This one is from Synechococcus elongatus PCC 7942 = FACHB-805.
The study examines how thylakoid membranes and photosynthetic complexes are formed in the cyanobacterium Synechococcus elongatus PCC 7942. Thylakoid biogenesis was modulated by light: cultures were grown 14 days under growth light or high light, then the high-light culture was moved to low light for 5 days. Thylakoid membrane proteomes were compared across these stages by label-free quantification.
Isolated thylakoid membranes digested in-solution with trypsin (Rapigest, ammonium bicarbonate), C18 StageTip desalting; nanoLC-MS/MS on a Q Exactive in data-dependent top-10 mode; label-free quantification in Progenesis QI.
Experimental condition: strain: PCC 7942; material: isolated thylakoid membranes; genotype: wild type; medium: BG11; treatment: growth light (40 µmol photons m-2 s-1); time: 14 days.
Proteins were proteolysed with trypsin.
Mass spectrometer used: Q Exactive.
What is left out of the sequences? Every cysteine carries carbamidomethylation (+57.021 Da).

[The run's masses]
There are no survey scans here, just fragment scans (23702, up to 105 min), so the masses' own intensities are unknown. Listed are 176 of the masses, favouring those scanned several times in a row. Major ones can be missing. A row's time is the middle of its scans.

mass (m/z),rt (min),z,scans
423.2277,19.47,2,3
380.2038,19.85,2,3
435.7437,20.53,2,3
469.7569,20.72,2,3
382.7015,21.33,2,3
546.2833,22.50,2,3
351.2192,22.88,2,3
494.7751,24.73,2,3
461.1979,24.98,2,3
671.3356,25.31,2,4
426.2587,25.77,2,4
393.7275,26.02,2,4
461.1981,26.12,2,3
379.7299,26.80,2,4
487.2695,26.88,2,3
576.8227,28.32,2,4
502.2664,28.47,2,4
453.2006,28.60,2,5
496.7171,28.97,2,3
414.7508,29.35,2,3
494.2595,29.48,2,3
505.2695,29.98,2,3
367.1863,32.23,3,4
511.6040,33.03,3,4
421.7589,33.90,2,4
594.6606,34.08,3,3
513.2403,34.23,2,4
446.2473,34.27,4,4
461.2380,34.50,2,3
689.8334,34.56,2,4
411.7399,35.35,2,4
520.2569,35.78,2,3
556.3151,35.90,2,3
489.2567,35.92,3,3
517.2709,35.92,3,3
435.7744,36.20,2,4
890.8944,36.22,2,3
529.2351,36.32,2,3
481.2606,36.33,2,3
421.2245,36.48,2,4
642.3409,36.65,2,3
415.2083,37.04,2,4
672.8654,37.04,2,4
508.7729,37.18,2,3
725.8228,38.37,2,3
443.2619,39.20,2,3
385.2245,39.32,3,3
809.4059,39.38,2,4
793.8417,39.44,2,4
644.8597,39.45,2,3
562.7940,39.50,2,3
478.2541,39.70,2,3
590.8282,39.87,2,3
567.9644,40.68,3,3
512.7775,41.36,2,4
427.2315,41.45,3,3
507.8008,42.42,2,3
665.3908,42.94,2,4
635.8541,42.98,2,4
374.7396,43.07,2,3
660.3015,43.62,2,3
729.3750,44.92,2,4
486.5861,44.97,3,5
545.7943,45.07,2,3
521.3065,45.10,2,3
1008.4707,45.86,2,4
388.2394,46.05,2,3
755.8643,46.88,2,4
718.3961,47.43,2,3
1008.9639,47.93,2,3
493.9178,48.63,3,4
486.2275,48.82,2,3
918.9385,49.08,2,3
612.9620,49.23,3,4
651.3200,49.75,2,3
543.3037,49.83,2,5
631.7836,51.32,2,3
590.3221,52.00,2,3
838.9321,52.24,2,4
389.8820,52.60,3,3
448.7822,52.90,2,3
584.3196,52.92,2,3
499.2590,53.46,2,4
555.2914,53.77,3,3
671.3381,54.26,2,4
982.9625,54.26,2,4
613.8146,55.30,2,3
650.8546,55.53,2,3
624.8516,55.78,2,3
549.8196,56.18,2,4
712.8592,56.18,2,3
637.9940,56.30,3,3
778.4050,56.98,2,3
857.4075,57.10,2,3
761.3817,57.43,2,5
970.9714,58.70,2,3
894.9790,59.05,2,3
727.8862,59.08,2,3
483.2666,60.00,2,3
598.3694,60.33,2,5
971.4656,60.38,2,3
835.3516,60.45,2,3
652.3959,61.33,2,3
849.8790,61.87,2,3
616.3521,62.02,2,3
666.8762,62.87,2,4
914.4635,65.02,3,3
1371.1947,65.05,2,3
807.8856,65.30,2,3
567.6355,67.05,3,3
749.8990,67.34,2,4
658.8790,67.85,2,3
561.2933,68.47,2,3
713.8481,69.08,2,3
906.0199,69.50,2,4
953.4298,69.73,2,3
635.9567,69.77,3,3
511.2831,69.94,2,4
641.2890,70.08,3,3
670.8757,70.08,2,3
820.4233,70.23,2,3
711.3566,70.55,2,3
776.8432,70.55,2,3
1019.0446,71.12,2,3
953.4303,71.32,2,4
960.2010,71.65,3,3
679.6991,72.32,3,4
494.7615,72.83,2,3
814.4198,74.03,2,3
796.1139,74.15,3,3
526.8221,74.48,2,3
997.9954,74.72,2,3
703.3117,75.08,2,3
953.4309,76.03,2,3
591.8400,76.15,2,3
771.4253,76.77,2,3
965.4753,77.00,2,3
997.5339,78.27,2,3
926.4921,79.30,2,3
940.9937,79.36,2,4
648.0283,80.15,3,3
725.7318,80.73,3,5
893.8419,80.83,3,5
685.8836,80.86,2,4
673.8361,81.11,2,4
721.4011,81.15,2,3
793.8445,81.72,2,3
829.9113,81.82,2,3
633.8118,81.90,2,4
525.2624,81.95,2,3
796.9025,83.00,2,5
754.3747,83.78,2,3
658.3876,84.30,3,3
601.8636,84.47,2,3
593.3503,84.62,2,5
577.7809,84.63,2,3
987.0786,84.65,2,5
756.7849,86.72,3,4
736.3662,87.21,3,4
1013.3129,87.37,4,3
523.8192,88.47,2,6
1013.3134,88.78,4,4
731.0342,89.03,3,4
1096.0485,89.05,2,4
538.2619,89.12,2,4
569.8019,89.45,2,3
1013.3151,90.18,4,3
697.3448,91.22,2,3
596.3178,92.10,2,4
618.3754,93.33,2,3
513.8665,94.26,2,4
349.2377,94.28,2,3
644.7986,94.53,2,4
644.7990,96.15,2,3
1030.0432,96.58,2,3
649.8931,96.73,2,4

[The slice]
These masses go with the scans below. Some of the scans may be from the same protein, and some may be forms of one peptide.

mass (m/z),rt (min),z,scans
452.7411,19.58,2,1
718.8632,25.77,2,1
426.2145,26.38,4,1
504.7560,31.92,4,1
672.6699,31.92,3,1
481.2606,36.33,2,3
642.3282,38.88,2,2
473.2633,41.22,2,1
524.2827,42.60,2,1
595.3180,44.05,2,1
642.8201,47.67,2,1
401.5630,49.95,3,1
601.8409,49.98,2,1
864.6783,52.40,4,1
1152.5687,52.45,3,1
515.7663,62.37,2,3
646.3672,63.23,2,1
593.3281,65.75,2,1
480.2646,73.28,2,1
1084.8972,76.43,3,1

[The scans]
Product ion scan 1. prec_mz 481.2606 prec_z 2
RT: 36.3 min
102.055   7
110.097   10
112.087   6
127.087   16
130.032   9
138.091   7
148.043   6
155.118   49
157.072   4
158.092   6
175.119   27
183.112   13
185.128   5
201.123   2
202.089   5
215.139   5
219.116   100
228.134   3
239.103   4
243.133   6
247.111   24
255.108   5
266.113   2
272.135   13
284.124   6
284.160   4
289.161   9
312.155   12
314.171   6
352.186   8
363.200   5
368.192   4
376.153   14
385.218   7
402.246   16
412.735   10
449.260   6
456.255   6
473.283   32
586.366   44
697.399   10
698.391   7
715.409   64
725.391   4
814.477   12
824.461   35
Annotated peaks:
m/z 175.119: y1 +R
m/z 289.161: y2 +N
m/z 402.246: y3 +L
m/z 473.283: y4 +A
m/z 586.366: y5 +L
m/z 715.409: y6 +E
m/z 814.477: y7 +V
m/z 247.111: b2 +M[Oxidation]V
m/z 376.153: b3 +E
m/z 158.092: y1-NH3
m/z 272.135: y2-NH3
m/z 385.218: y3-NH3
m/z 456.255: y4-NH3
m/z 697.399: y6-H2O
m/z 183.112: b2-CH4SO
m/z 312.155: b3-CH4SO
m/z 219.116: a2
m/z 449.260: parent-CH4SO²⁺
m/z 185.128: internal-LA
m/z 215.139: internal-EL-CO
m/z 228.134: internal-LN
m/z 243.133: internal-EL
m/z 314.171: internal-ELA
m/z 102.055: immonium E
m/z 112.087: immonium R-NH3
Top hit: M[Oxidation]VELALNR [almost certain, 99%]

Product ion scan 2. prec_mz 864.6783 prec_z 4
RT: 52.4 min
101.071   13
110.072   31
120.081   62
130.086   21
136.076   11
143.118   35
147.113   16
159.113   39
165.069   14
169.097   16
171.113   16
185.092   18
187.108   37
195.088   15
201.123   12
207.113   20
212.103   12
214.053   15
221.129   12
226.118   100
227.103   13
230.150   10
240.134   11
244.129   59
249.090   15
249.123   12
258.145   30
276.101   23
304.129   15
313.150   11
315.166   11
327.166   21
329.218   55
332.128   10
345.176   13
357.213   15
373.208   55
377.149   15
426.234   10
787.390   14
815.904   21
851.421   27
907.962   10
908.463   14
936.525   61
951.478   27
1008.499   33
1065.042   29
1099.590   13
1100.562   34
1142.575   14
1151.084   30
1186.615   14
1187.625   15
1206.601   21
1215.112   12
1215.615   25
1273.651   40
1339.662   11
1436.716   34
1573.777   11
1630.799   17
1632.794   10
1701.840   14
Annotated peaks:
m/z 147.113: y1 +K
m/z 373.208: y3 +PE
m/z 936.525: y8
m/z 1099.590: y9 +Y
m/z 1186.615: y10 +S
m/z 1273.651: y11 +S
m/z 1436.716: y12 +Y
m/z 1573.777: y13 +H
m/z 787.390: y13²⁺
m/z 1630.799: y14 +G
m/z 815.904: y14²⁺
m/z 1701.840: y15 +A
m/z 851.421: y15²⁺
m/z 907.962: y16²⁺ +L
m/z 951.478: y17²⁺ +S
m/z 1008.499: y18²⁺ +N
m/z 1065.042: y19²⁺ +L
m/z 1100.562: y20²⁺ +A
m/z 1151.084: y21²⁺ +T
m/z 1215.112: y22²⁺ +Q
m/z 187.108: b2 +VS
m/z 244.129: b3 +G
m/z 357.213: b4 +L
m/z 130.086: y1-NH3
m/z 258.145: y2-H2O
m/z 1142.575: y21-NH3²⁺
m/z 1206.601: y22-NH3²⁺
m/z 169.097: b2-H2O
m/z 226.118: b3-H2O
m/z 426.234: b5-H2O
m/z 159.113: a2
m/z 329.218: a4
m/z 143.118: internal-GL-CO
m/z 171.113: internal-GL
m/z 195.088: internal-GH
m/z 201.123: internal-LS
m/z 212.103: internal-PN
m/z 221.129: internal-FT-CO
m/z 227.103: internal-PE
m/z 249.090: internal-TM[Oxidation]
m/z 249.123: internal-FT
m/z 276.101: internal-M[Oxidation]Q
m/z 315.166: internal-LNS
m/z 345.176: internal-SGLS
m/z 377.149: internal-TM[Oxidation]Q
m/z 101.071: immonium Q
m/z 110.072: immonium H
m/z 120.081: immonium F
m/z 136.076: immonium Y
m/z 908.463: y16²⁺+i
m/z 1187.625: y10+i
m/z 1215.615: y22²⁺+i
Top hit: VSGLSSFTTM[Oxidation]QTALNSLAGHYSSYPNRPVPEK [almost certain, 99%]

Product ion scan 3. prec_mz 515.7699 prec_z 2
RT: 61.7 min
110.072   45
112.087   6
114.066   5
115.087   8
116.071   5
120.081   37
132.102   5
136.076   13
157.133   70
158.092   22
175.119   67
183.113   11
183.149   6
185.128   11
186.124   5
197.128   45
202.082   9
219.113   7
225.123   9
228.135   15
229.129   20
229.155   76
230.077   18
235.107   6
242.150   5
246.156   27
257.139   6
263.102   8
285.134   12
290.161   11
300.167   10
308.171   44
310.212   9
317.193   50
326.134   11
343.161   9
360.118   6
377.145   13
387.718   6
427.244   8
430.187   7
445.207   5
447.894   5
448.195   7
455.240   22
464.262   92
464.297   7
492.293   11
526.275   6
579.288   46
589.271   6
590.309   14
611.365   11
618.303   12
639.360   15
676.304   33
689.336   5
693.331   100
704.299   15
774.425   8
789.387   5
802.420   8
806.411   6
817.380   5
Annotated peaks:
m/z 175.119: y1 +R
m/z 246.156: y2 +A
m/z 317.193: y3 +A
m/z 464.262: y4 +F
m/z 579.288: y5 +D
m/z 693.331: y6 +N
m/z 806.411: y7 +I
m/z 225.123: b2 +[Gln->pyro-Glu]-QL
m/z 158.092: y1-NH3
m/z 229.129: y2-NH3
m/z 300.167: y3-NH3
m/z 676.304: y6-NH3
m/z 789.387: y7-NH3
m/z 197.128: a2
m/z 310.212: a3
m/z 202.082: internal-ND-CO
m/z 219.113: internal-FA
m/z 228.135: internal-IN
m/z 230.077: internal-ND
m/z 235.107: internal-DF-CO
m/z 263.102: internal-DF
m/z 343.161: internal-IND
m/z 377.145: internal-NDF
m/z 112.087: immonium R-NH3
m/z 120.081: immonium F
Top hit: [Gln->pyro-Glu]-QLINDFAAR [almost certain, 99%]

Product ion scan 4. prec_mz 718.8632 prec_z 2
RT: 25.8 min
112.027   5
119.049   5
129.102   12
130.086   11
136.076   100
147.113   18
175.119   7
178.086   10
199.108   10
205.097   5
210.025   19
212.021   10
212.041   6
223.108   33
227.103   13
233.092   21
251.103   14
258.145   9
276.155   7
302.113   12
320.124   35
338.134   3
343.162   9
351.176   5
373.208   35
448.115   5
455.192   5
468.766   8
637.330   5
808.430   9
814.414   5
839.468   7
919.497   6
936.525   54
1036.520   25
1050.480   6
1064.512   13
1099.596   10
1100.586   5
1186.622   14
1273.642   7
Compared with scan 2, this peptide measures about 2018.97 Da lighter. Shared peaks include scan 2's y1, y3, y8, y9, y10 and y11.
Annotated peaks:
m/z 147.113: y1 +K
m/z 276.155: y2 +E
m/z 373.208: y3 +P
m/z 839.468: y7
m/z 936.525: y8 +P
m/z 468.766: y8²⁺
m/z 1099.596: y9 +Y
m/z 1186.622: y10 +S
m/z 1273.642: y11 +S
m/z 637.330: y11²⁺
m/z 251.103: b2 +YS
m/z 338.134: b3 +S
m/z 1064.512: b9
m/z 129.102: y1-H2O
m/z 130.086: y1-NH3
m/z 258.145: y2-H2O
m/z 919.497: y8-NH3
m/z 233.092: b2-H2O
m/z 320.124: b3-H2O
m/z 223.108: a2
m/z 1036.520: a9
m/z 199.108: internal-PE-CO
m/z 227.103: internal-PE
m/z 136.076: immonium Y
Top hit: YSSYPNRPVPEK [almost certain, 99%]

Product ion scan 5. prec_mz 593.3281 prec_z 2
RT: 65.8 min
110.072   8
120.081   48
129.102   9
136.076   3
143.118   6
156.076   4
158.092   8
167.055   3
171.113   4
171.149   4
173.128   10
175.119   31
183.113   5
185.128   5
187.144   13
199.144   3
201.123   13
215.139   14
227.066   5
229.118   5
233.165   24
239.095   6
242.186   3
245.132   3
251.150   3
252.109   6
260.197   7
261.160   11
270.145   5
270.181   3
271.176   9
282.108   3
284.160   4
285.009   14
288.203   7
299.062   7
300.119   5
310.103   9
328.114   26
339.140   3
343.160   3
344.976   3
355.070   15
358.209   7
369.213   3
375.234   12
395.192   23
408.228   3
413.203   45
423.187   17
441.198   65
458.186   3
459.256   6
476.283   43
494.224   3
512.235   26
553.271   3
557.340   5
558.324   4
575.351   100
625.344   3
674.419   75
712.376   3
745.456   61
Annotated peaks:
m/z 175.119: y1 +R
m/z 288.203: y2 +L
m/z 375.234: y3 +S
m/z 476.283: y4 +T
m/z 575.351: y5 +V
m/z 674.419: y6 +V
m/z 745.456: y7 +A
m/z 227.066: b2 +[Gln->pyro-Glu]-QD
m/z 328.114: b3 +T
m/z 441.198: b4 +L
m/z 512.235: b5 +A
m/z 158.092: y1-NH3
m/z 271.176: y2-NH3
m/z 358.209: y3-NH3
m/z 459.256: y4-NH3
m/z 557.340: y5-H2O
m/z 558.324: y5-NH3
m/z 310.103: b3-H2O
m/z 423.187: b4-H2O
m/z 494.224: b5-H2O
m/z 300.119: a3
m/z 413.203: a4
m/z 143.118: internal-AV-CO
m/z 171.113: internal-AV
m/z 171.149: internal-VV-CO
m/z 173.128: internal-VT-CO
m/z 183.113: internal-VT-H2O
m/z 185.128: internal-LA
m/z 187.144: internal-TL-CO
m/z 199.144: internal-VV
m/z 201.123: internal-VT
m/z 215.139: internal-TL
m/z 270.181: internal-AVV
Top hit: [Gln->pyro-Glu]-QDTLAVVTSLR [almost certain, 99%]

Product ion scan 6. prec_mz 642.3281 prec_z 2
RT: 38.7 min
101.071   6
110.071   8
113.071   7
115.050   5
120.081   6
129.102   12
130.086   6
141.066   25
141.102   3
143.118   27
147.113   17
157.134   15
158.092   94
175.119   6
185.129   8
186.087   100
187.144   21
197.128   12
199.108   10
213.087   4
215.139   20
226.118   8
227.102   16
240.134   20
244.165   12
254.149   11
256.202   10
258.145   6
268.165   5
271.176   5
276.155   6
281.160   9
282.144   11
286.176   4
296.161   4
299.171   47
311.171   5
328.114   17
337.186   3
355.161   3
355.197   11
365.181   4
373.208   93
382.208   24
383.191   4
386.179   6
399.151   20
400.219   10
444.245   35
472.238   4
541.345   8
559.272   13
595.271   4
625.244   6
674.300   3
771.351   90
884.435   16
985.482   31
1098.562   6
Annotated peaks:
m/z 147.113: y1 +K
m/z 276.155: y2 +E
m/z 373.208: y3 +P
m/z 444.245: y4 +A
m/z 559.272: y5 +D
m/z 674.300: y6 +D
m/z 771.351: y7 +P
m/z 386.179: y7²⁺
m/z 884.435: y8 +L
m/z 985.482: y9 +T
m/z 1098.562: y10 +I
m/z 186.087: b2 +NA
m/z 299.171: b3 +I
m/z 400.219: b4 +T
m/z 129.102: y1-H2O
m/z 130.086: y1-NH3
m/z 258.145: y2-H2O
m/z 355.197: y3-H2O
m/z 281.160: b3-H2O
m/z 282.144: b3-NH3
m/z 382.208: b4-H2O
m/z 383.191: b4-NH3
m/z 158.092: a2
m/z 271.176: a3
m/z 157.134: internal-AI-CO
m/z 185.129: internal-AI
m/z 187.144: internal-IT-CO
m/z 197.128: internal-IT-H2O
m/z 199.108: internal-PE-CO
m/z 213.087: internal-PD
m/z 215.139: internal-IT
m/z 227.102: internal-PE
m/z 268.165: internal-AIT-H2O
m/z 286.176: internal-AIT
m/z 328.114: internal-PDD
m/z 399.151: internal-PDDA
m/z 625.244: internal-PDDAPE
Top hit: NAITLPDDAPEK [almost certain, 99%]

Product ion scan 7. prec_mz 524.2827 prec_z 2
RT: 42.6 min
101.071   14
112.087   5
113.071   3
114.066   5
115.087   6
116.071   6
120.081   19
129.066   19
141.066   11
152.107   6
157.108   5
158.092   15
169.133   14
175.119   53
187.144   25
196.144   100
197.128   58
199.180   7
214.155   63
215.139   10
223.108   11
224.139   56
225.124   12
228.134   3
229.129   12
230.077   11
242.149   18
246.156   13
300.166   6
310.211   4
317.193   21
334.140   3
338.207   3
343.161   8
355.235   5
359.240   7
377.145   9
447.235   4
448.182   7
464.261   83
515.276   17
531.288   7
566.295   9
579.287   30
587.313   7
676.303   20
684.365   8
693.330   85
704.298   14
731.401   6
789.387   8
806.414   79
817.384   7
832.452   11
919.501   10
Against scan 3, this peptide measures about 17.03 Da heavier. The peaks in common include scan 3's y1, y2, y3, y4, y5, y6 and y7. Shifted by that mass: that scan's b2 to 242.149.
Annotated peaks:
m/z 175.119: y1 +R
m/z 246.156: y2 +A
m/z 317.193: y3 +A
m/z 464.261: y4 +F
m/z 579.287: y5 +D
m/z 693.330: y6 +N
m/z 806.414: y7 +I
m/z 919.501: y8 +L
m/z 242.149: b2 +QL
m/z 355.235: b3 +I
m/z 157.108: y1-H2O
m/z 158.092: y1-NH3
m/z 229.129: y2-NH3
m/z 300.166: y3-NH3
m/z 447.235: y4-NH3
m/z 676.303: y6-NH3
m/z 789.387: y7-NH3
m/z 224.139: b2-H2O
m/z 225.124: b2-NH3
m/z 338.207: b3-NH3
m/z 566.295: b5-H2O
m/z 101.071: a1
m/z 214.155: a2
m/z 515.276: parent-H2O²⁺
m/z 228.134: internal-IN
m/z 230.077: internal-ND
m/z 334.140: internal-DFA
m/z 343.161: internal-IND
m/z 377.145: internal-NDF
m/z 448.182: internal-NDFA
m/z 112.087: immonium R-NH3
m/z 120.081: immonium F
Top hit: QLINDFAAR [almost certain, 99%]

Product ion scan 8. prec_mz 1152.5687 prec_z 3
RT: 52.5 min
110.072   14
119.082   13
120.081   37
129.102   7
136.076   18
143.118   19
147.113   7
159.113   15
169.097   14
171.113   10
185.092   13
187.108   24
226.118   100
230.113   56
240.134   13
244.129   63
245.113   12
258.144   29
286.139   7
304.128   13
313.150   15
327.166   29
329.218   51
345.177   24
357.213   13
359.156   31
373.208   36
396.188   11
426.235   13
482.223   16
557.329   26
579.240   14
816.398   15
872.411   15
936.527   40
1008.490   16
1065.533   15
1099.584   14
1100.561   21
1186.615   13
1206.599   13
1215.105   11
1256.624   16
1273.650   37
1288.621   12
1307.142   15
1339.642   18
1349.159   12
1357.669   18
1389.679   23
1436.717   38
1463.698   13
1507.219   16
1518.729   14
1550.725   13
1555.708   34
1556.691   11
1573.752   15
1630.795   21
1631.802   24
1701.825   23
The same neutral mass as scan 2, in a different charge state and at about the same time. Shared peaks include scan 2's y10, y11, y12, y14, y15, y18²⁺, y20²⁺ and y22²⁺.
Annotated peaks:
m/z 147.113: y1 +K
m/z 373.208: y3 +PE
m/z 936.527: y8
m/z 1099.584: y9 +Y
m/z 1186.615: y10 +S
m/z 1273.650: y11 +S
m/z 1436.717: y12 +Y
m/z 1630.795: y14 +GH
m/z 1701.825: y15 +A
m/z 1008.490: y18²⁺ +NSL
m/z 1100.561: y20²⁺ +AL
m/z 1215.105: y22²⁺ +QT
m/z 1288.621: y23²⁺ +M[Oxidation]
m/z 1389.679: y25²⁺ +TT
m/z 187.108: b2 +VS
m/z 244.129: b3 +G
m/z 357.213: b4 +L
m/z 129.102: y1-H2O
m/z 258.144: y2-H2O
m/z 1256.624: y11-NH3
m/z 1206.599: y22-NH3²⁺
m/z 169.097: b2-H2O
m/z 226.118: b3-H2O
m/z 426.235: b5-H2O
m/z 159.113: a2
m/z 329.218: a4
m/z 143.118: internal-GL-CO
m/z 171.113: internal-GL
m/z 230.113: internal-QT
m/z 345.177: internal-SGLS
m/z 110.072: immonium H
m/z 120.081: immonium F
m/z 136.076: immonium Y
m/z 1631.802: y14+i
Top hit: VSGLSSFTTM[Oxidation]QTALNSLAGHYSSYPNRPVPEK [almost certain, 99%]

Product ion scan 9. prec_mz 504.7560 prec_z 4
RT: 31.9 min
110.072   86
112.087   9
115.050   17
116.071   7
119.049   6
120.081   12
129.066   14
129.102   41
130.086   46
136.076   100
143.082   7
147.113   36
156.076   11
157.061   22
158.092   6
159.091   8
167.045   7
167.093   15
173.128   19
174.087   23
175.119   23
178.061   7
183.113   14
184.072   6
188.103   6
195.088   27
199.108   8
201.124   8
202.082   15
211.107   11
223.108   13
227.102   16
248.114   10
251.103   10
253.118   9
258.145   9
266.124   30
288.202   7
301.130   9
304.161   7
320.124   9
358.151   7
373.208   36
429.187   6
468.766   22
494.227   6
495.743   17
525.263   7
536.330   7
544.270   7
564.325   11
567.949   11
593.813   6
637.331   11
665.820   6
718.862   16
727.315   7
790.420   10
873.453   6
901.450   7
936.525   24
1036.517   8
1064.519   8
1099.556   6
Relative to scan 4, this peptide measures about 579.28 Da heavier. Shared peaks include that scan's y1, y3, y8, y8²⁺ and y11²⁺.
Annotated peaks:
m/z 147.113: y1 +K
m/z 373.208: y3 +PE
m/z 936.525: y8
m/z 468.766: y8²⁺
m/z 593.813: y10²⁺ +SY
m/z 637.331: y11²⁺ +S
m/z 718.862: y12²⁺ +Y
m/z 525.263: y13³⁺ +H
m/z 544.270: y14³⁺ +G
m/z 567.949: y15³⁺ +A
m/z 202.082: b2 +NS
m/z 129.102: y1-H2O
m/z 130.086: y1-NH3
m/z 258.145: y2-H2O
m/z 184.072: b2-H2O
m/z 174.087: a2
m/z 129.066: internal-AG
m/z 167.093: internal-GH-CO
m/z 173.128: internal-SL-CO
m/z 183.113: internal-SL-H2O
m/z 195.088: internal-GH
m/z 199.108: internal-PE-CO
m/z 201.124: internal-SL
m/z 223.108: internal-YS-CO
m/z 227.102: internal-PE
m/z 251.103: internal-YS
m/z 266.124: internal-AGH
m/z 301.130: internal-HY
m/z 358.151: internal-GHY
m/z 429.187: internal-AGHY
m/z 564.325: internal-PNRPV
m/z 110.072: immonium H
m/z 112.087: immonium R-NH3
m/z 136.076: immonium Y
Top hit: NSLAGHYSSYPNRPVPEK [almost certain, 99%]

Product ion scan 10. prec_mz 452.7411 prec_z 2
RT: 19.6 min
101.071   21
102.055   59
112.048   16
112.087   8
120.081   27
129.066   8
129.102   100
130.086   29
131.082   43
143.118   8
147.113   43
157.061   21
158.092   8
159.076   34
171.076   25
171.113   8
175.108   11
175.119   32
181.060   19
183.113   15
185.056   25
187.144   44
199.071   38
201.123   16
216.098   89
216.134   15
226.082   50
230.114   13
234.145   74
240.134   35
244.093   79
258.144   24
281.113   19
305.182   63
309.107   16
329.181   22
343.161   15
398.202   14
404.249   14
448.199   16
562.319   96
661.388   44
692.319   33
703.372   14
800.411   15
Annotated peaks: no assignments
Top hit: unassigned

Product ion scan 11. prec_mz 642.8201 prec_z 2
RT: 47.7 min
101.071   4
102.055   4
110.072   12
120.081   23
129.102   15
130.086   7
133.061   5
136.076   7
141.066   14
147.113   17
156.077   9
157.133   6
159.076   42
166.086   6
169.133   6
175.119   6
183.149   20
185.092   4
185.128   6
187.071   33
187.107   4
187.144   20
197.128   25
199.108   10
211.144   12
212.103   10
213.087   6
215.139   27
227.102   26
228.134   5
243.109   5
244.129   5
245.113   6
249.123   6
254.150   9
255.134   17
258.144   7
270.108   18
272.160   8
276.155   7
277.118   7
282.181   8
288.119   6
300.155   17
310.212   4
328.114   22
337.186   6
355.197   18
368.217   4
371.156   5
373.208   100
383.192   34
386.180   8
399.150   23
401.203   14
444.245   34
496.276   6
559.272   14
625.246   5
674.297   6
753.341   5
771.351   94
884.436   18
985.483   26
Relative to scan 6, the neutral mass is about 0.98 Da heavier. Recurring here: scan 6's y3, y4, y5, y6, y7, y7²⁺, y8 and y9. Shifted by that mass: scan 6's b2 to 187.071, b3 to 300.155, b4 to 401.203.
Annotated peaks:
m/z 147.113: y1 +K
m/z 276.155: y2 +E
m/z 373.208: y3 +P
m/z 444.245: y4 +A
m/z 559.272: y5 +D
m/z 674.297: y6 +D
m/z 771.351: y7 +P
m/z 386.180: y7²⁺
m/z 884.436: y8 +L
m/z 985.483: y9 +T
m/z 187.071: b2 +N[Deamidated]A
m/z 300.155: b3 +I
m/z 401.203: b4 +T
m/z 129.102: y1-H2O
m/z 130.086: y1-NH3
m/z 258.144: y2-H2O
m/z 355.197: y3-H2O
m/z 753.341: y7-H2O
m/z 383.192: b4-H2O
m/z 496.276: b5-H2O
m/z 159.076: a2
m/z 272.160: a3
m/z 157.133: internal-AI-CO
m/z 183.149: internal-LP-CO
m/z 185.092: internal-PD-CO
m/z 185.128: internal-AI
m/z 187.144: internal-IT-CO
m/z 197.128: internal-IT-H2O
m/z 199.108: internal-PE-CO
m/z 211.144: internal-LP
m/z 213.087: internal-PD
m/z 215.139: internal-IT
m/z 227.102: internal-PE
m/z 328.114: internal-PDD
m/z 399.150: internal-PDDA
m/z 625.246: internal-PDDAPE
m/z 102.055: immonium E
Top hit: N[Deamidated]AITLPDDAPEK [almost certain, 99%]

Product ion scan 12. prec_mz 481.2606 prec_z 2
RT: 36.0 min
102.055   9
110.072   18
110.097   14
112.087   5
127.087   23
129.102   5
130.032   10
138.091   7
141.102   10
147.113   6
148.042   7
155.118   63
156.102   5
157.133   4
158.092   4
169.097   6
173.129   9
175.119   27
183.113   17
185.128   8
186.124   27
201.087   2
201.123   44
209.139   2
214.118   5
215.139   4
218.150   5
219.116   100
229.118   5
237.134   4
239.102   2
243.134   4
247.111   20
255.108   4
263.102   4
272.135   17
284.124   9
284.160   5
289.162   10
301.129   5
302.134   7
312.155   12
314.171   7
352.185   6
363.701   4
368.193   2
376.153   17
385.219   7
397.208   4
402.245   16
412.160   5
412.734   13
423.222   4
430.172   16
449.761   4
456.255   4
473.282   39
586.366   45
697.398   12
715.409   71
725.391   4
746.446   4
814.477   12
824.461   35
The same precursor as scan 1 and at about the same time. Recurring here: that scan's b3, y1, y2, y3, y4, y5, y6 and y7.
Annotated peaks:
m/z 175.119: y1 +R
m/z 289.162: y2 +N
m/z 402.245: y3 +L
m/z 473.282: y4 +A
m/z 586.366: y5 +L
m/z 715.409: y6 +E
m/z 814.477: y7 +V
m/z 247.111: b2 +M[Oxidation]V
m/z 376.153: b3 +E
m/z 158.092: y1-NH3
m/z 272.135: y2-NH3
m/z 385.219: y3-NH3
m/z 456.255: y4-NH3
m/z 697.398: y6-H2O
m/z 183.113: b2-CH4SO
m/z 312.155: b3-CH4SO
m/z 219.116: a2
m/z 157.133: internal-LA-CO
m/z 185.128: internal-LA
m/z 201.123: internal-VE-CO
m/z 215.139: internal-EL-CO
m/z 229.118: internal-VE
m/z 243.134: internal-EL
m/z 314.171: internal-ELA
m/z 102.055: immonium E
m/z 112.087: immonium R-NH3
Top hit: M[Oxidation]VELALNR [almost certain, 99%]

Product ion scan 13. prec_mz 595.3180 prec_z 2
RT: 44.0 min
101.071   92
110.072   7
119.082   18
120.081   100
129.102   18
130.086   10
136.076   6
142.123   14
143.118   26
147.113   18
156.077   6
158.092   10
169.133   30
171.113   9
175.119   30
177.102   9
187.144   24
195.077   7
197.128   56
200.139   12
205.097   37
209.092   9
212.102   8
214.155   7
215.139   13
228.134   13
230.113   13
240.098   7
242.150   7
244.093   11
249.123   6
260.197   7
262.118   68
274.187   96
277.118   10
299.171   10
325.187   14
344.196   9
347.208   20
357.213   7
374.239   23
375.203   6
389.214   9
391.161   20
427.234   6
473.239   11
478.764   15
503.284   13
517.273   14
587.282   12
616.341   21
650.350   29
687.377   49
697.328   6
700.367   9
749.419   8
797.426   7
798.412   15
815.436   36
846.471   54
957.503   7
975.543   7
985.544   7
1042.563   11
Annotated peaks:
m/z 175.119: y1 +R
m/z 274.187: y2 +V
m/z 389.214: y3 +D
m/z 517.273: y4 +Q
m/z 616.341: y5 +V
m/z 687.377: y6 +A
m/z 344.196: y6²⁺
m/z 815.436: y7 +Q
m/z 985.544: y9 +GL
m/z 1042.563: y10 +G
m/z 205.097: b2 +FG
m/z 262.118: b3 +G
m/z 375.203: b4 +L
m/z 158.092: y1-NH3
m/z 797.426: y7-H2O
m/z 798.412: y7-NH3
m/z 177.102: a2
m/z 347.208: a4
m/z 143.118: internal-GL-CO
m/z 171.113: internal-GL
m/z 200.139: internal-VQ-CO
m/z 214.155: internal-LQ-CO
m/z 228.134: internal-VQ
m/z 242.150: internal-LQ
m/z 244.093: internal-QD
m/z 299.171: internal-GLQ
m/z 101.071: immonium Q
m/z 120.081: immonium F
Top hit: FGGLQAVQDVR [almost certain, 99%]

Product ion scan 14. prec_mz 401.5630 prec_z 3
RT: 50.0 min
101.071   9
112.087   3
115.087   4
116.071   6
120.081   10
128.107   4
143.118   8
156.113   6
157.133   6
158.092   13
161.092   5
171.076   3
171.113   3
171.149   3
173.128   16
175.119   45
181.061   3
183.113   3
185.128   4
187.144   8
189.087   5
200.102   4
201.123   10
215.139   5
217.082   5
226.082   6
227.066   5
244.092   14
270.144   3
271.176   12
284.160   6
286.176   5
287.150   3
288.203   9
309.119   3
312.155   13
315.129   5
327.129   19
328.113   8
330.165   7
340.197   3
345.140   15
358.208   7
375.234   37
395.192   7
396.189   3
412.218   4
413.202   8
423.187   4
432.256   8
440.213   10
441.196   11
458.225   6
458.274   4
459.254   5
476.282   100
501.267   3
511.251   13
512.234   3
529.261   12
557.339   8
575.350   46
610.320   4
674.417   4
Against scan 5, the neutral mass is about 17.03 Da heavier. Recurring here: scan 5's y1, y2, y3, y4, y5 and y6. Shifted by that mass: scan 5's b2 to 244.092, b3 to 345.140, b4 to 458.225, b5 to 529.261.
Annotated peaks:
m/z 175.119: y1 +R
m/z 288.203: y2 +L
m/z 375.234: y3 +S
m/z 476.282: y4 +T
m/z 575.350: y5 +V
m/z 674.417: y6 +V
m/z 244.092: b2 +QD
m/z 345.140: b3 +T
m/z 458.225: b4 +L
m/z 529.261: b5 +A
m/z 158.092: y1-NH3
m/z 271.176: y2-NH3
m/z 358.208: y3-NH3
m/z 458.274: y4-H2O
m/z 459.254: y4-NH3
m/z 557.339: y5-H2O
m/z 226.082: b2-H2O
m/z 227.066: b2-NH3
m/z 327.129: b3-H2O
m/z 328.113: b3-NH3
m/z 440.213: b4-H2O
m/z 441.196: b4-NH3
m/z 511.251: b5-H2O
m/z 512.234: b5-NH3
m/z 610.320: b6-H2O
m/z 101.071: a1
m/z 501.267: a5
m/z 143.118: internal-AV-CO
m/z 157.133: internal-LA-CO
m/z 161.092: internal-TS-CO
m/z 171.076: internal-TS-H2O
m/z 171.113: internal-AV
m/z 173.128: internal-VT-CO
m/z 183.113: internal-VT-H2O
m/z 185.128: internal-LA
m/z 187.144: internal-TL-CO
m/z 189.087: internal-TS
m/z 201.123: internal-VT
m/z 215.139: internal-TL
m/z 217.082: internal-DT
m/z 286.176: internal-TLA
m/z 312.155: internal-DTL-H2O
m/z 330.165: internal-DTL
m/z 112.087: immonium R-NH3
Top hit: QDTLAVVTSLR [almost certain, 99%]

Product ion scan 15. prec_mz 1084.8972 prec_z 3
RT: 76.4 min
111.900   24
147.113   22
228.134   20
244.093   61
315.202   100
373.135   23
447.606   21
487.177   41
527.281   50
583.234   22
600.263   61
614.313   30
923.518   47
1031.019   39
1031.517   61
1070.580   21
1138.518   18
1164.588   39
Annotated peaks: no assignments
Top hit: no confident match

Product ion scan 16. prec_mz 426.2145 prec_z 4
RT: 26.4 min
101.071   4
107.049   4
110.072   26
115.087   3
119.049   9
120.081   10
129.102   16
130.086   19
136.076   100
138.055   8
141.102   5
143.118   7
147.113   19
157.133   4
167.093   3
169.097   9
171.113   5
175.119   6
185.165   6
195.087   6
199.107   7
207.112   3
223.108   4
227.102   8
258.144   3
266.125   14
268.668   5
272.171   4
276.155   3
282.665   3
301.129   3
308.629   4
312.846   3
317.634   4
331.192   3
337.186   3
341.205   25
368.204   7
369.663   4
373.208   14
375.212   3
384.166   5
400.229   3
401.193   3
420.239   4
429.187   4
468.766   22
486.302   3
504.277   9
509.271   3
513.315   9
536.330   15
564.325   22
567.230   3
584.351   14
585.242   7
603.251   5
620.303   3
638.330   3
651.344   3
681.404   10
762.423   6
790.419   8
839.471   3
Against scan 4, this peptide measures about 265.12 Da heavier. Recurring here: that scan's y1, y2, y3, y7 and y8²⁺. Shifted by that mass: that scan's b3 to 603.251 (b6 here).
Annotated peaks:
m/z 147.113: y1 +K
m/z 276.155: y2 +E
m/z 373.208: y3 +P
m/z 839.471: y7
m/z 420.239: y7²⁺
m/z 468.766: y8²⁺ +P
m/z 312.846: y8³⁺
m/z 266.125: b3 +AGH
m/z 429.187: b4 +Y
m/z 603.251: b6 +SS
m/z 129.102: y1-H2O
m/z 130.086: y1-NH3
m/z 258.144: y2-H2O
m/z 585.242: b6-H2O
m/z 101.071: a2
m/z 401.193: a4
m/z 167.093: internal-GH-CO
m/z 195.087: internal-GH
m/z 199.107: internal-PE-CO
m/z 227.102: internal-PE
m/z 301.129: internal-HY
m/z 368.204: internal-PNR
m/z 564.325: internal-PNRPV
m/z 110.072: immonium H
m/z 136.076: immonium Y
Top hit: AGHYSSYPNRPVPEK [almost certain, 99%]

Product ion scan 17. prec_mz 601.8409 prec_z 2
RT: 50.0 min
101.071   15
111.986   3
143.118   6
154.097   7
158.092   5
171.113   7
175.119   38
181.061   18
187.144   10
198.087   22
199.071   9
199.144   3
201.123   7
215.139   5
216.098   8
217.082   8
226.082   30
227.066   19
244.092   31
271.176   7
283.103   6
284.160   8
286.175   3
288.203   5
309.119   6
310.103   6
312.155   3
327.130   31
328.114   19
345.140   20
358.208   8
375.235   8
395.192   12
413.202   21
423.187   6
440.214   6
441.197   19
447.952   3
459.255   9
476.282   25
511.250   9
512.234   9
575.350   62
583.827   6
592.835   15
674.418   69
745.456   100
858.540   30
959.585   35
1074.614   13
The same neutral mass as scan 14, in a different charge state and at about the same time. Recurring here: scan 14's b2, b3, y1, y2, y3, y4, y5 and y6.
Annotated peaks:
m/z 175.119: y1 +R
m/z 288.203: y2 +L
m/z 375.235: y3 +S
m/z 476.282: y4 +T
m/z 575.350: y5 +V
m/z 674.418: y6 +V
m/z 745.456: y7 +A
m/z 858.540: y8 +L
m/z 959.585: y9 +T
m/z 1074.614: y10 +D
m/z 244.092: b2 +QD
m/z 345.140: b3 +T
m/z 158.092: y1-NH3
m/z 271.176: y2-NH3
m/z 358.208: y3-NH3
m/z 459.255: y4-NH3
m/z 226.082: b2-H2O
m/z 227.066: b2-NH3
m/z 327.130: b3-H2O
m/z 328.114: b3-NH3
m/z 440.214: b4-H2O
m/z 441.197: b4-NH3
m/z 511.250: b5-H2O
m/z 512.234: b5-NH3
m/z 101.071: a1
m/z 216.098: a2
m/z 592.835: parent-H2O²⁺
m/z 143.118: internal-AV-CO
m/z 171.113: internal-AV
m/z 187.144: internal-TL-CO
m/z 199.071: internal-DT-H2O
m/z 199.144: internal-VV
m/z 201.123: internal-VT
m/z 215.139: internal-TL
m/z 217.082: internal-DT
m/z 286.175: internal-TLA
Top hit: QDTLAVVTSLR [almost certain, 99%]

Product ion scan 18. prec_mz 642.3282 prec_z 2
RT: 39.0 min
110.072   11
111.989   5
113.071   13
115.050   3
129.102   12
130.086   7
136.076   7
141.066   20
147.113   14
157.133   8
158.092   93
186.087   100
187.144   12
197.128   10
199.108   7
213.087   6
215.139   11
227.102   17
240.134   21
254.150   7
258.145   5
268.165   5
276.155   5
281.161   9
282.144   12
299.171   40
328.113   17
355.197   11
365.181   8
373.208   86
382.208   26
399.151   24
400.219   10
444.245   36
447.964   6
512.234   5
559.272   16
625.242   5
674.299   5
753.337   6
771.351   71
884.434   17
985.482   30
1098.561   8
The same precursor as scan 6 and at about the same time. Recurring here: that scan's y3, y4, y5, y6, y7, y8, y9 and y10.
Annotated peaks:
m/z 147.113: y1 +K
m/z 276.155: y2 +E
m/z 373.208: y3 +P
m/z 444.245: y4 +A
m/z 559.272: y5 +D
m/z 674.299: y6 +D
m/z 771.351: y7 +P
m/z 884.434: y8 +L
m/z 985.482: y9 +T
m/z 1098.561: y10 +I
m/z 186.087: b2 +NA
m/z 299.171: b3 +I
m/z 400.219: b4 +T
m/z 129.102: y1-H2O
m/z 130.086: y1-NH3
m/z 258.145: y2-H2O
m/z 355.197: y3-H2O
m/z 753.337: y7-H2O
m/z 281.161: b3-H2O
m/z 282.144: b3-NH3
m/z 382.208: b4-H2O
m/z 158.092: a2
m/z 187.144: internal-IT-CO
m/z 197.128: internal-IT-H2O
m/z 199.108: internal-PE-CO
m/z 213.087: internal-PD
m/z 215.139: internal-IT
m/z 227.102: internal-PE
m/z 328.113: internal-PDD
m/z 399.151: internal-PDDA
m/z 625.242: internal-PDDAPE
Top hit: NAITLPDDAPEK [almost certain, 99%]

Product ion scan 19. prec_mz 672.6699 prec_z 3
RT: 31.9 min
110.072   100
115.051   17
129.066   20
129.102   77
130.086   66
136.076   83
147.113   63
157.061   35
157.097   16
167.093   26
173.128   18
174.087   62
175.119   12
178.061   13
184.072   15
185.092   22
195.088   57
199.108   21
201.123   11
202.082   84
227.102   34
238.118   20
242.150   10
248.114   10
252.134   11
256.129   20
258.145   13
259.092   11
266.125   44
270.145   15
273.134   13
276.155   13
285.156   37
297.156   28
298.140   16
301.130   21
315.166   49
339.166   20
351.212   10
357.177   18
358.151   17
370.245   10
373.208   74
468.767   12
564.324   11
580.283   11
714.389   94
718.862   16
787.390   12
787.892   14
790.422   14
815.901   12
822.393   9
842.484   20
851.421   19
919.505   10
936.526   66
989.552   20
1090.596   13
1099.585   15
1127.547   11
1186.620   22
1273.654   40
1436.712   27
The same neutral mass as scan 9, at another charge and at about the same time. Shared peaks include that scan's b2, y1, y3, y8, y8²⁺ and y12²⁺.
Annotated peaks:
m/z 147.113: y1 +K
m/z 276.155: y2 +E
m/z 373.208: y3 +P
m/z 936.526: y8
m/z 468.767: y8²⁺
m/z 1099.585: y9 +Y
m/z 1186.620: y10 +S
m/z 1273.654: y11 +S
m/z 1436.712: y12 +Y
m/z 718.862: y12²⁺
m/z 787.390: y13²⁺ +H
m/z 815.901: y14²⁺ +G
m/z 851.421: y15²⁺ +A
m/z 202.082: b2 +NS
m/z 315.166: b3 +L
m/z 580.283: b6 +AGH
m/z 822.393: b15²⁺
m/z 129.102: y1-H2O
m/z 130.086: y1-NH3
m/z 258.145: y2-H2O
m/z 919.505: y8-NH3
m/z 184.072: b2-H2O
m/z 297.156: b3-H2O
m/z 298.140: b3-NH3
m/z 174.087: a2
m/z 129.066: internal-AG
m/z 167.093: internal-GH-CO
m/z 173.128: internal-SL-CO
m/z 195.088: internal-GH
m/z 199.108: internal-PE-CO
m/z 201.123: internal-SL
m/z 227.102: internal-PE
m/z 242.150: internal-LAG
m/z 266.125: internal-AGH
m/z 273.134: internal-HY-CO
m/z 301.130: internal-HY
m/z 358.151: internal-GHY
m/z 564.324: internal-PNRPV
m/z 110.072: immonium H
m/z 136.076: immonium Y
m/z 787.892: y13²⁺+i
Top hit: NSLAGHYSSYPNRPVPEK [almost certain, 99%]

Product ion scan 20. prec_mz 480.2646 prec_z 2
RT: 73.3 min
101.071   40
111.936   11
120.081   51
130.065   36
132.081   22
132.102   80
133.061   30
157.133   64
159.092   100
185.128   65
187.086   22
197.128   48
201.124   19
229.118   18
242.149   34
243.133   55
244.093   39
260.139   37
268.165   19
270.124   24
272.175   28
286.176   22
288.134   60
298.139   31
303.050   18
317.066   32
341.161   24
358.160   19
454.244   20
Annotated peaks: no assignments
Top hit: no peptide assigned

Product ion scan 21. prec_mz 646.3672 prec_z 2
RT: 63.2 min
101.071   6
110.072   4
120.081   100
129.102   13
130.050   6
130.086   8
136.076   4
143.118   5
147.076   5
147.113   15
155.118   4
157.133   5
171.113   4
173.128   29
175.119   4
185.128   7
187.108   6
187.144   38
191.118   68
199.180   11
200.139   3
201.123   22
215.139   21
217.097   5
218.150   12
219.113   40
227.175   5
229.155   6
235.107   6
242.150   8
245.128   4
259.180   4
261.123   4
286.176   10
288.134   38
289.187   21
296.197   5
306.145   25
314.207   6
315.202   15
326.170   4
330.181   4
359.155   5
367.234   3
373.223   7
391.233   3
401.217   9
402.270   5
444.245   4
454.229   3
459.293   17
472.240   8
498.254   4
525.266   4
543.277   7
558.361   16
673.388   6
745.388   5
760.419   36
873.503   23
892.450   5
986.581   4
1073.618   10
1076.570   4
Annotated peaks:
m/z 147.113: y1 +K
m/z 218.150: y2 +A
m/z 289.187: y3 +A
m/z 402.270: y4 +L
m/z 459.293: y5 +G
m/z 558.361: y6 +V
m/z 673.388: y7 +D
m/z 760.419: y8 +S
m/z 873.503: y9 +L
m/z 986.581: y10 +L
m/z 1073.618: y11 +S
m/z 219.113: b2 +AF
m/z 306.145: b3 +S
m/z 129.102: y1-H2O
m/z 130.086: y1-NH3
m/z 200.139: y2-H2O
m/z 201.123: y2-NH3
m/z 288.134: b3-H2O
m/z 401.217: b4-H2O
m/z 191.118: a2
m/z 143.118: internal-GL-CO
m/z 157.133: internal-LA-CO
m/z 171.113: internal-GL
m/z 185.128: internal-LA
m/z 199.180: internal-LL-CO
m/z 217.097: internal-FS-H2O
m/z 227.175: internal-LL
m/z 235.107: internal-FS
m/z 242.150: internal-GLA
m/z 296.197: internal-SLL-H2O
m/z 314.207: internal-SLL
m/z 359.155: internal-SDVG
m/z 120.081: immonium F
Top hit: AFSLLSDVGLAAK [almost certain, 99%]
Probably mixed in: TIALFGPFEPAK, charge 2, m/z 645.86; its peaks: b2 215.139, b3 286.176, y3 315.202, y4 444.245, y7 745.388, y8 892.450, y10 1076.570

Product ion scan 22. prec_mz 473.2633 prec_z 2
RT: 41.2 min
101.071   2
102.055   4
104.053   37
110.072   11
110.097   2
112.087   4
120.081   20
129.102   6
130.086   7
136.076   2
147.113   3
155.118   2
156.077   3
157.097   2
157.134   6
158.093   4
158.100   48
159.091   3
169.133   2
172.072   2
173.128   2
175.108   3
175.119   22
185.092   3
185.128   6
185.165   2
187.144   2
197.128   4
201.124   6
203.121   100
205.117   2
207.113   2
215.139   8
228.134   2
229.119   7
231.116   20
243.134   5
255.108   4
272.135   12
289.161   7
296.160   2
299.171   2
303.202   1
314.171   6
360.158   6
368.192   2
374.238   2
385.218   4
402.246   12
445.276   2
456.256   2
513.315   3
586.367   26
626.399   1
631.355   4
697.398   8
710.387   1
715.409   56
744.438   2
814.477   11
Compared with scan 1, the neutral mass is about 15.99 Da lighter. Recurring here: scan 1's y1, y2, y3, y5, y6 and y7. Moved by the same mass: scan 1's b2 to 231.116, b3 to 360.158.
Annotated peaks:
m/z 175.119: y1 +R
m/z 289.161: y2 +N
m/z 402.246: y3 +L
m/z 586.367: y5 +LA
m/z 715.409: y6 +E
m/z 814.477: y7 +V
m/z 231.116: b2 +MV
m/z 360.158: b3 +E
m/z 158.093: y1-NH3
m/z 272.135: y2-NH3
m/z 385.218: y3-NH3
m/z 456.256: y4-NH3
m/z 697.398: y6-H2O
m/z 203.121: a2
m/z 157.134: internal-LA-CO
m/z 185.128: internal-LA
m/z 201.124: internal-VE-CO
m/z 215.139: internal-EL-CO
m/z 228.134: internal-LN
m/z 229.119: internal-VE
m/z 243.134: internal-EL
m/z 296.160: internal-ELA-H2O
m/z 299.171: internal-ALN
m/z 314.171: internal-ELA
m/z 102.055: immonium E
m/z 104.053: immonium M
m/z 112.087: immonium R-NH3
Top hit: MVELALNR [almost certain, 99%]

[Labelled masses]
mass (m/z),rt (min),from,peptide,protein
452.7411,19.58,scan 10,unknown,-
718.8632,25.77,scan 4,YSSYPNRPVPEK,psb27
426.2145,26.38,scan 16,AGHYSSYPNRPVPEK,psb27
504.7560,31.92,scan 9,NSLAGHYSSYPNRPVPEK,psb27
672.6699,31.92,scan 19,NSLAGHYSSYPNRPVPEK,psb27
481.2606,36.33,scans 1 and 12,M[Oxidation]VELALNR,psb27
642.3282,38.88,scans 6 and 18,NAITLPDDAPEK,psb27
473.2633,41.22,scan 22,MVELALNR,psb27
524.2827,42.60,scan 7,QLINDFAAR,psb27
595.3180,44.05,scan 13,FGGLQAVQDVR,ATPase (Q31LZ6)
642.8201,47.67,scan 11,N[Deamidated]AITLPDDAPEK,psb27
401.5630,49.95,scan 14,QDTLAVVTSLR,psb27
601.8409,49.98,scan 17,QDTLAVVTSLR,psb27
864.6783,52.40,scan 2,VSGLSSFTTM[Oxidation]QTALNSLAGHYSSYPNRPVPEK,psb27
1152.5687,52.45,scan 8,VSGLSSFTTM[Oxidation]QTALNSLAGHYSSYPNRPVPEK,psb27
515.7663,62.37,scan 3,[Gln->pyro-Glu]-QLINDFAAR,psb27
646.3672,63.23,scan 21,AFSLLSDVGLAAK,ATPase (Q31LZ6)
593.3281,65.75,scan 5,[Gln->pyro-Glu]-QDTLAVVTSLR,psb27
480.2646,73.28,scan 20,unknown,-
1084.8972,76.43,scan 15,unknown,-

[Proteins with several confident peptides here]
- Scans 1, 2, 3, 4, 5, 6, 7, 8, 9, 11, 12, 14, 16, 17, 18, 19 and 22: 8 peptides of Photosystem II lipoprotein Psb27 (psb27, Q31RE4). These scans cover residues 36-58, 67-75, 82-113 and 124-131 of its 133 residues.
- Scans 13 and 21: 2 peptides of ATPase (Synpcc7942_1893, Q31LZ6). These scans cover residues 17-27 and 136-148 of its 258 residues.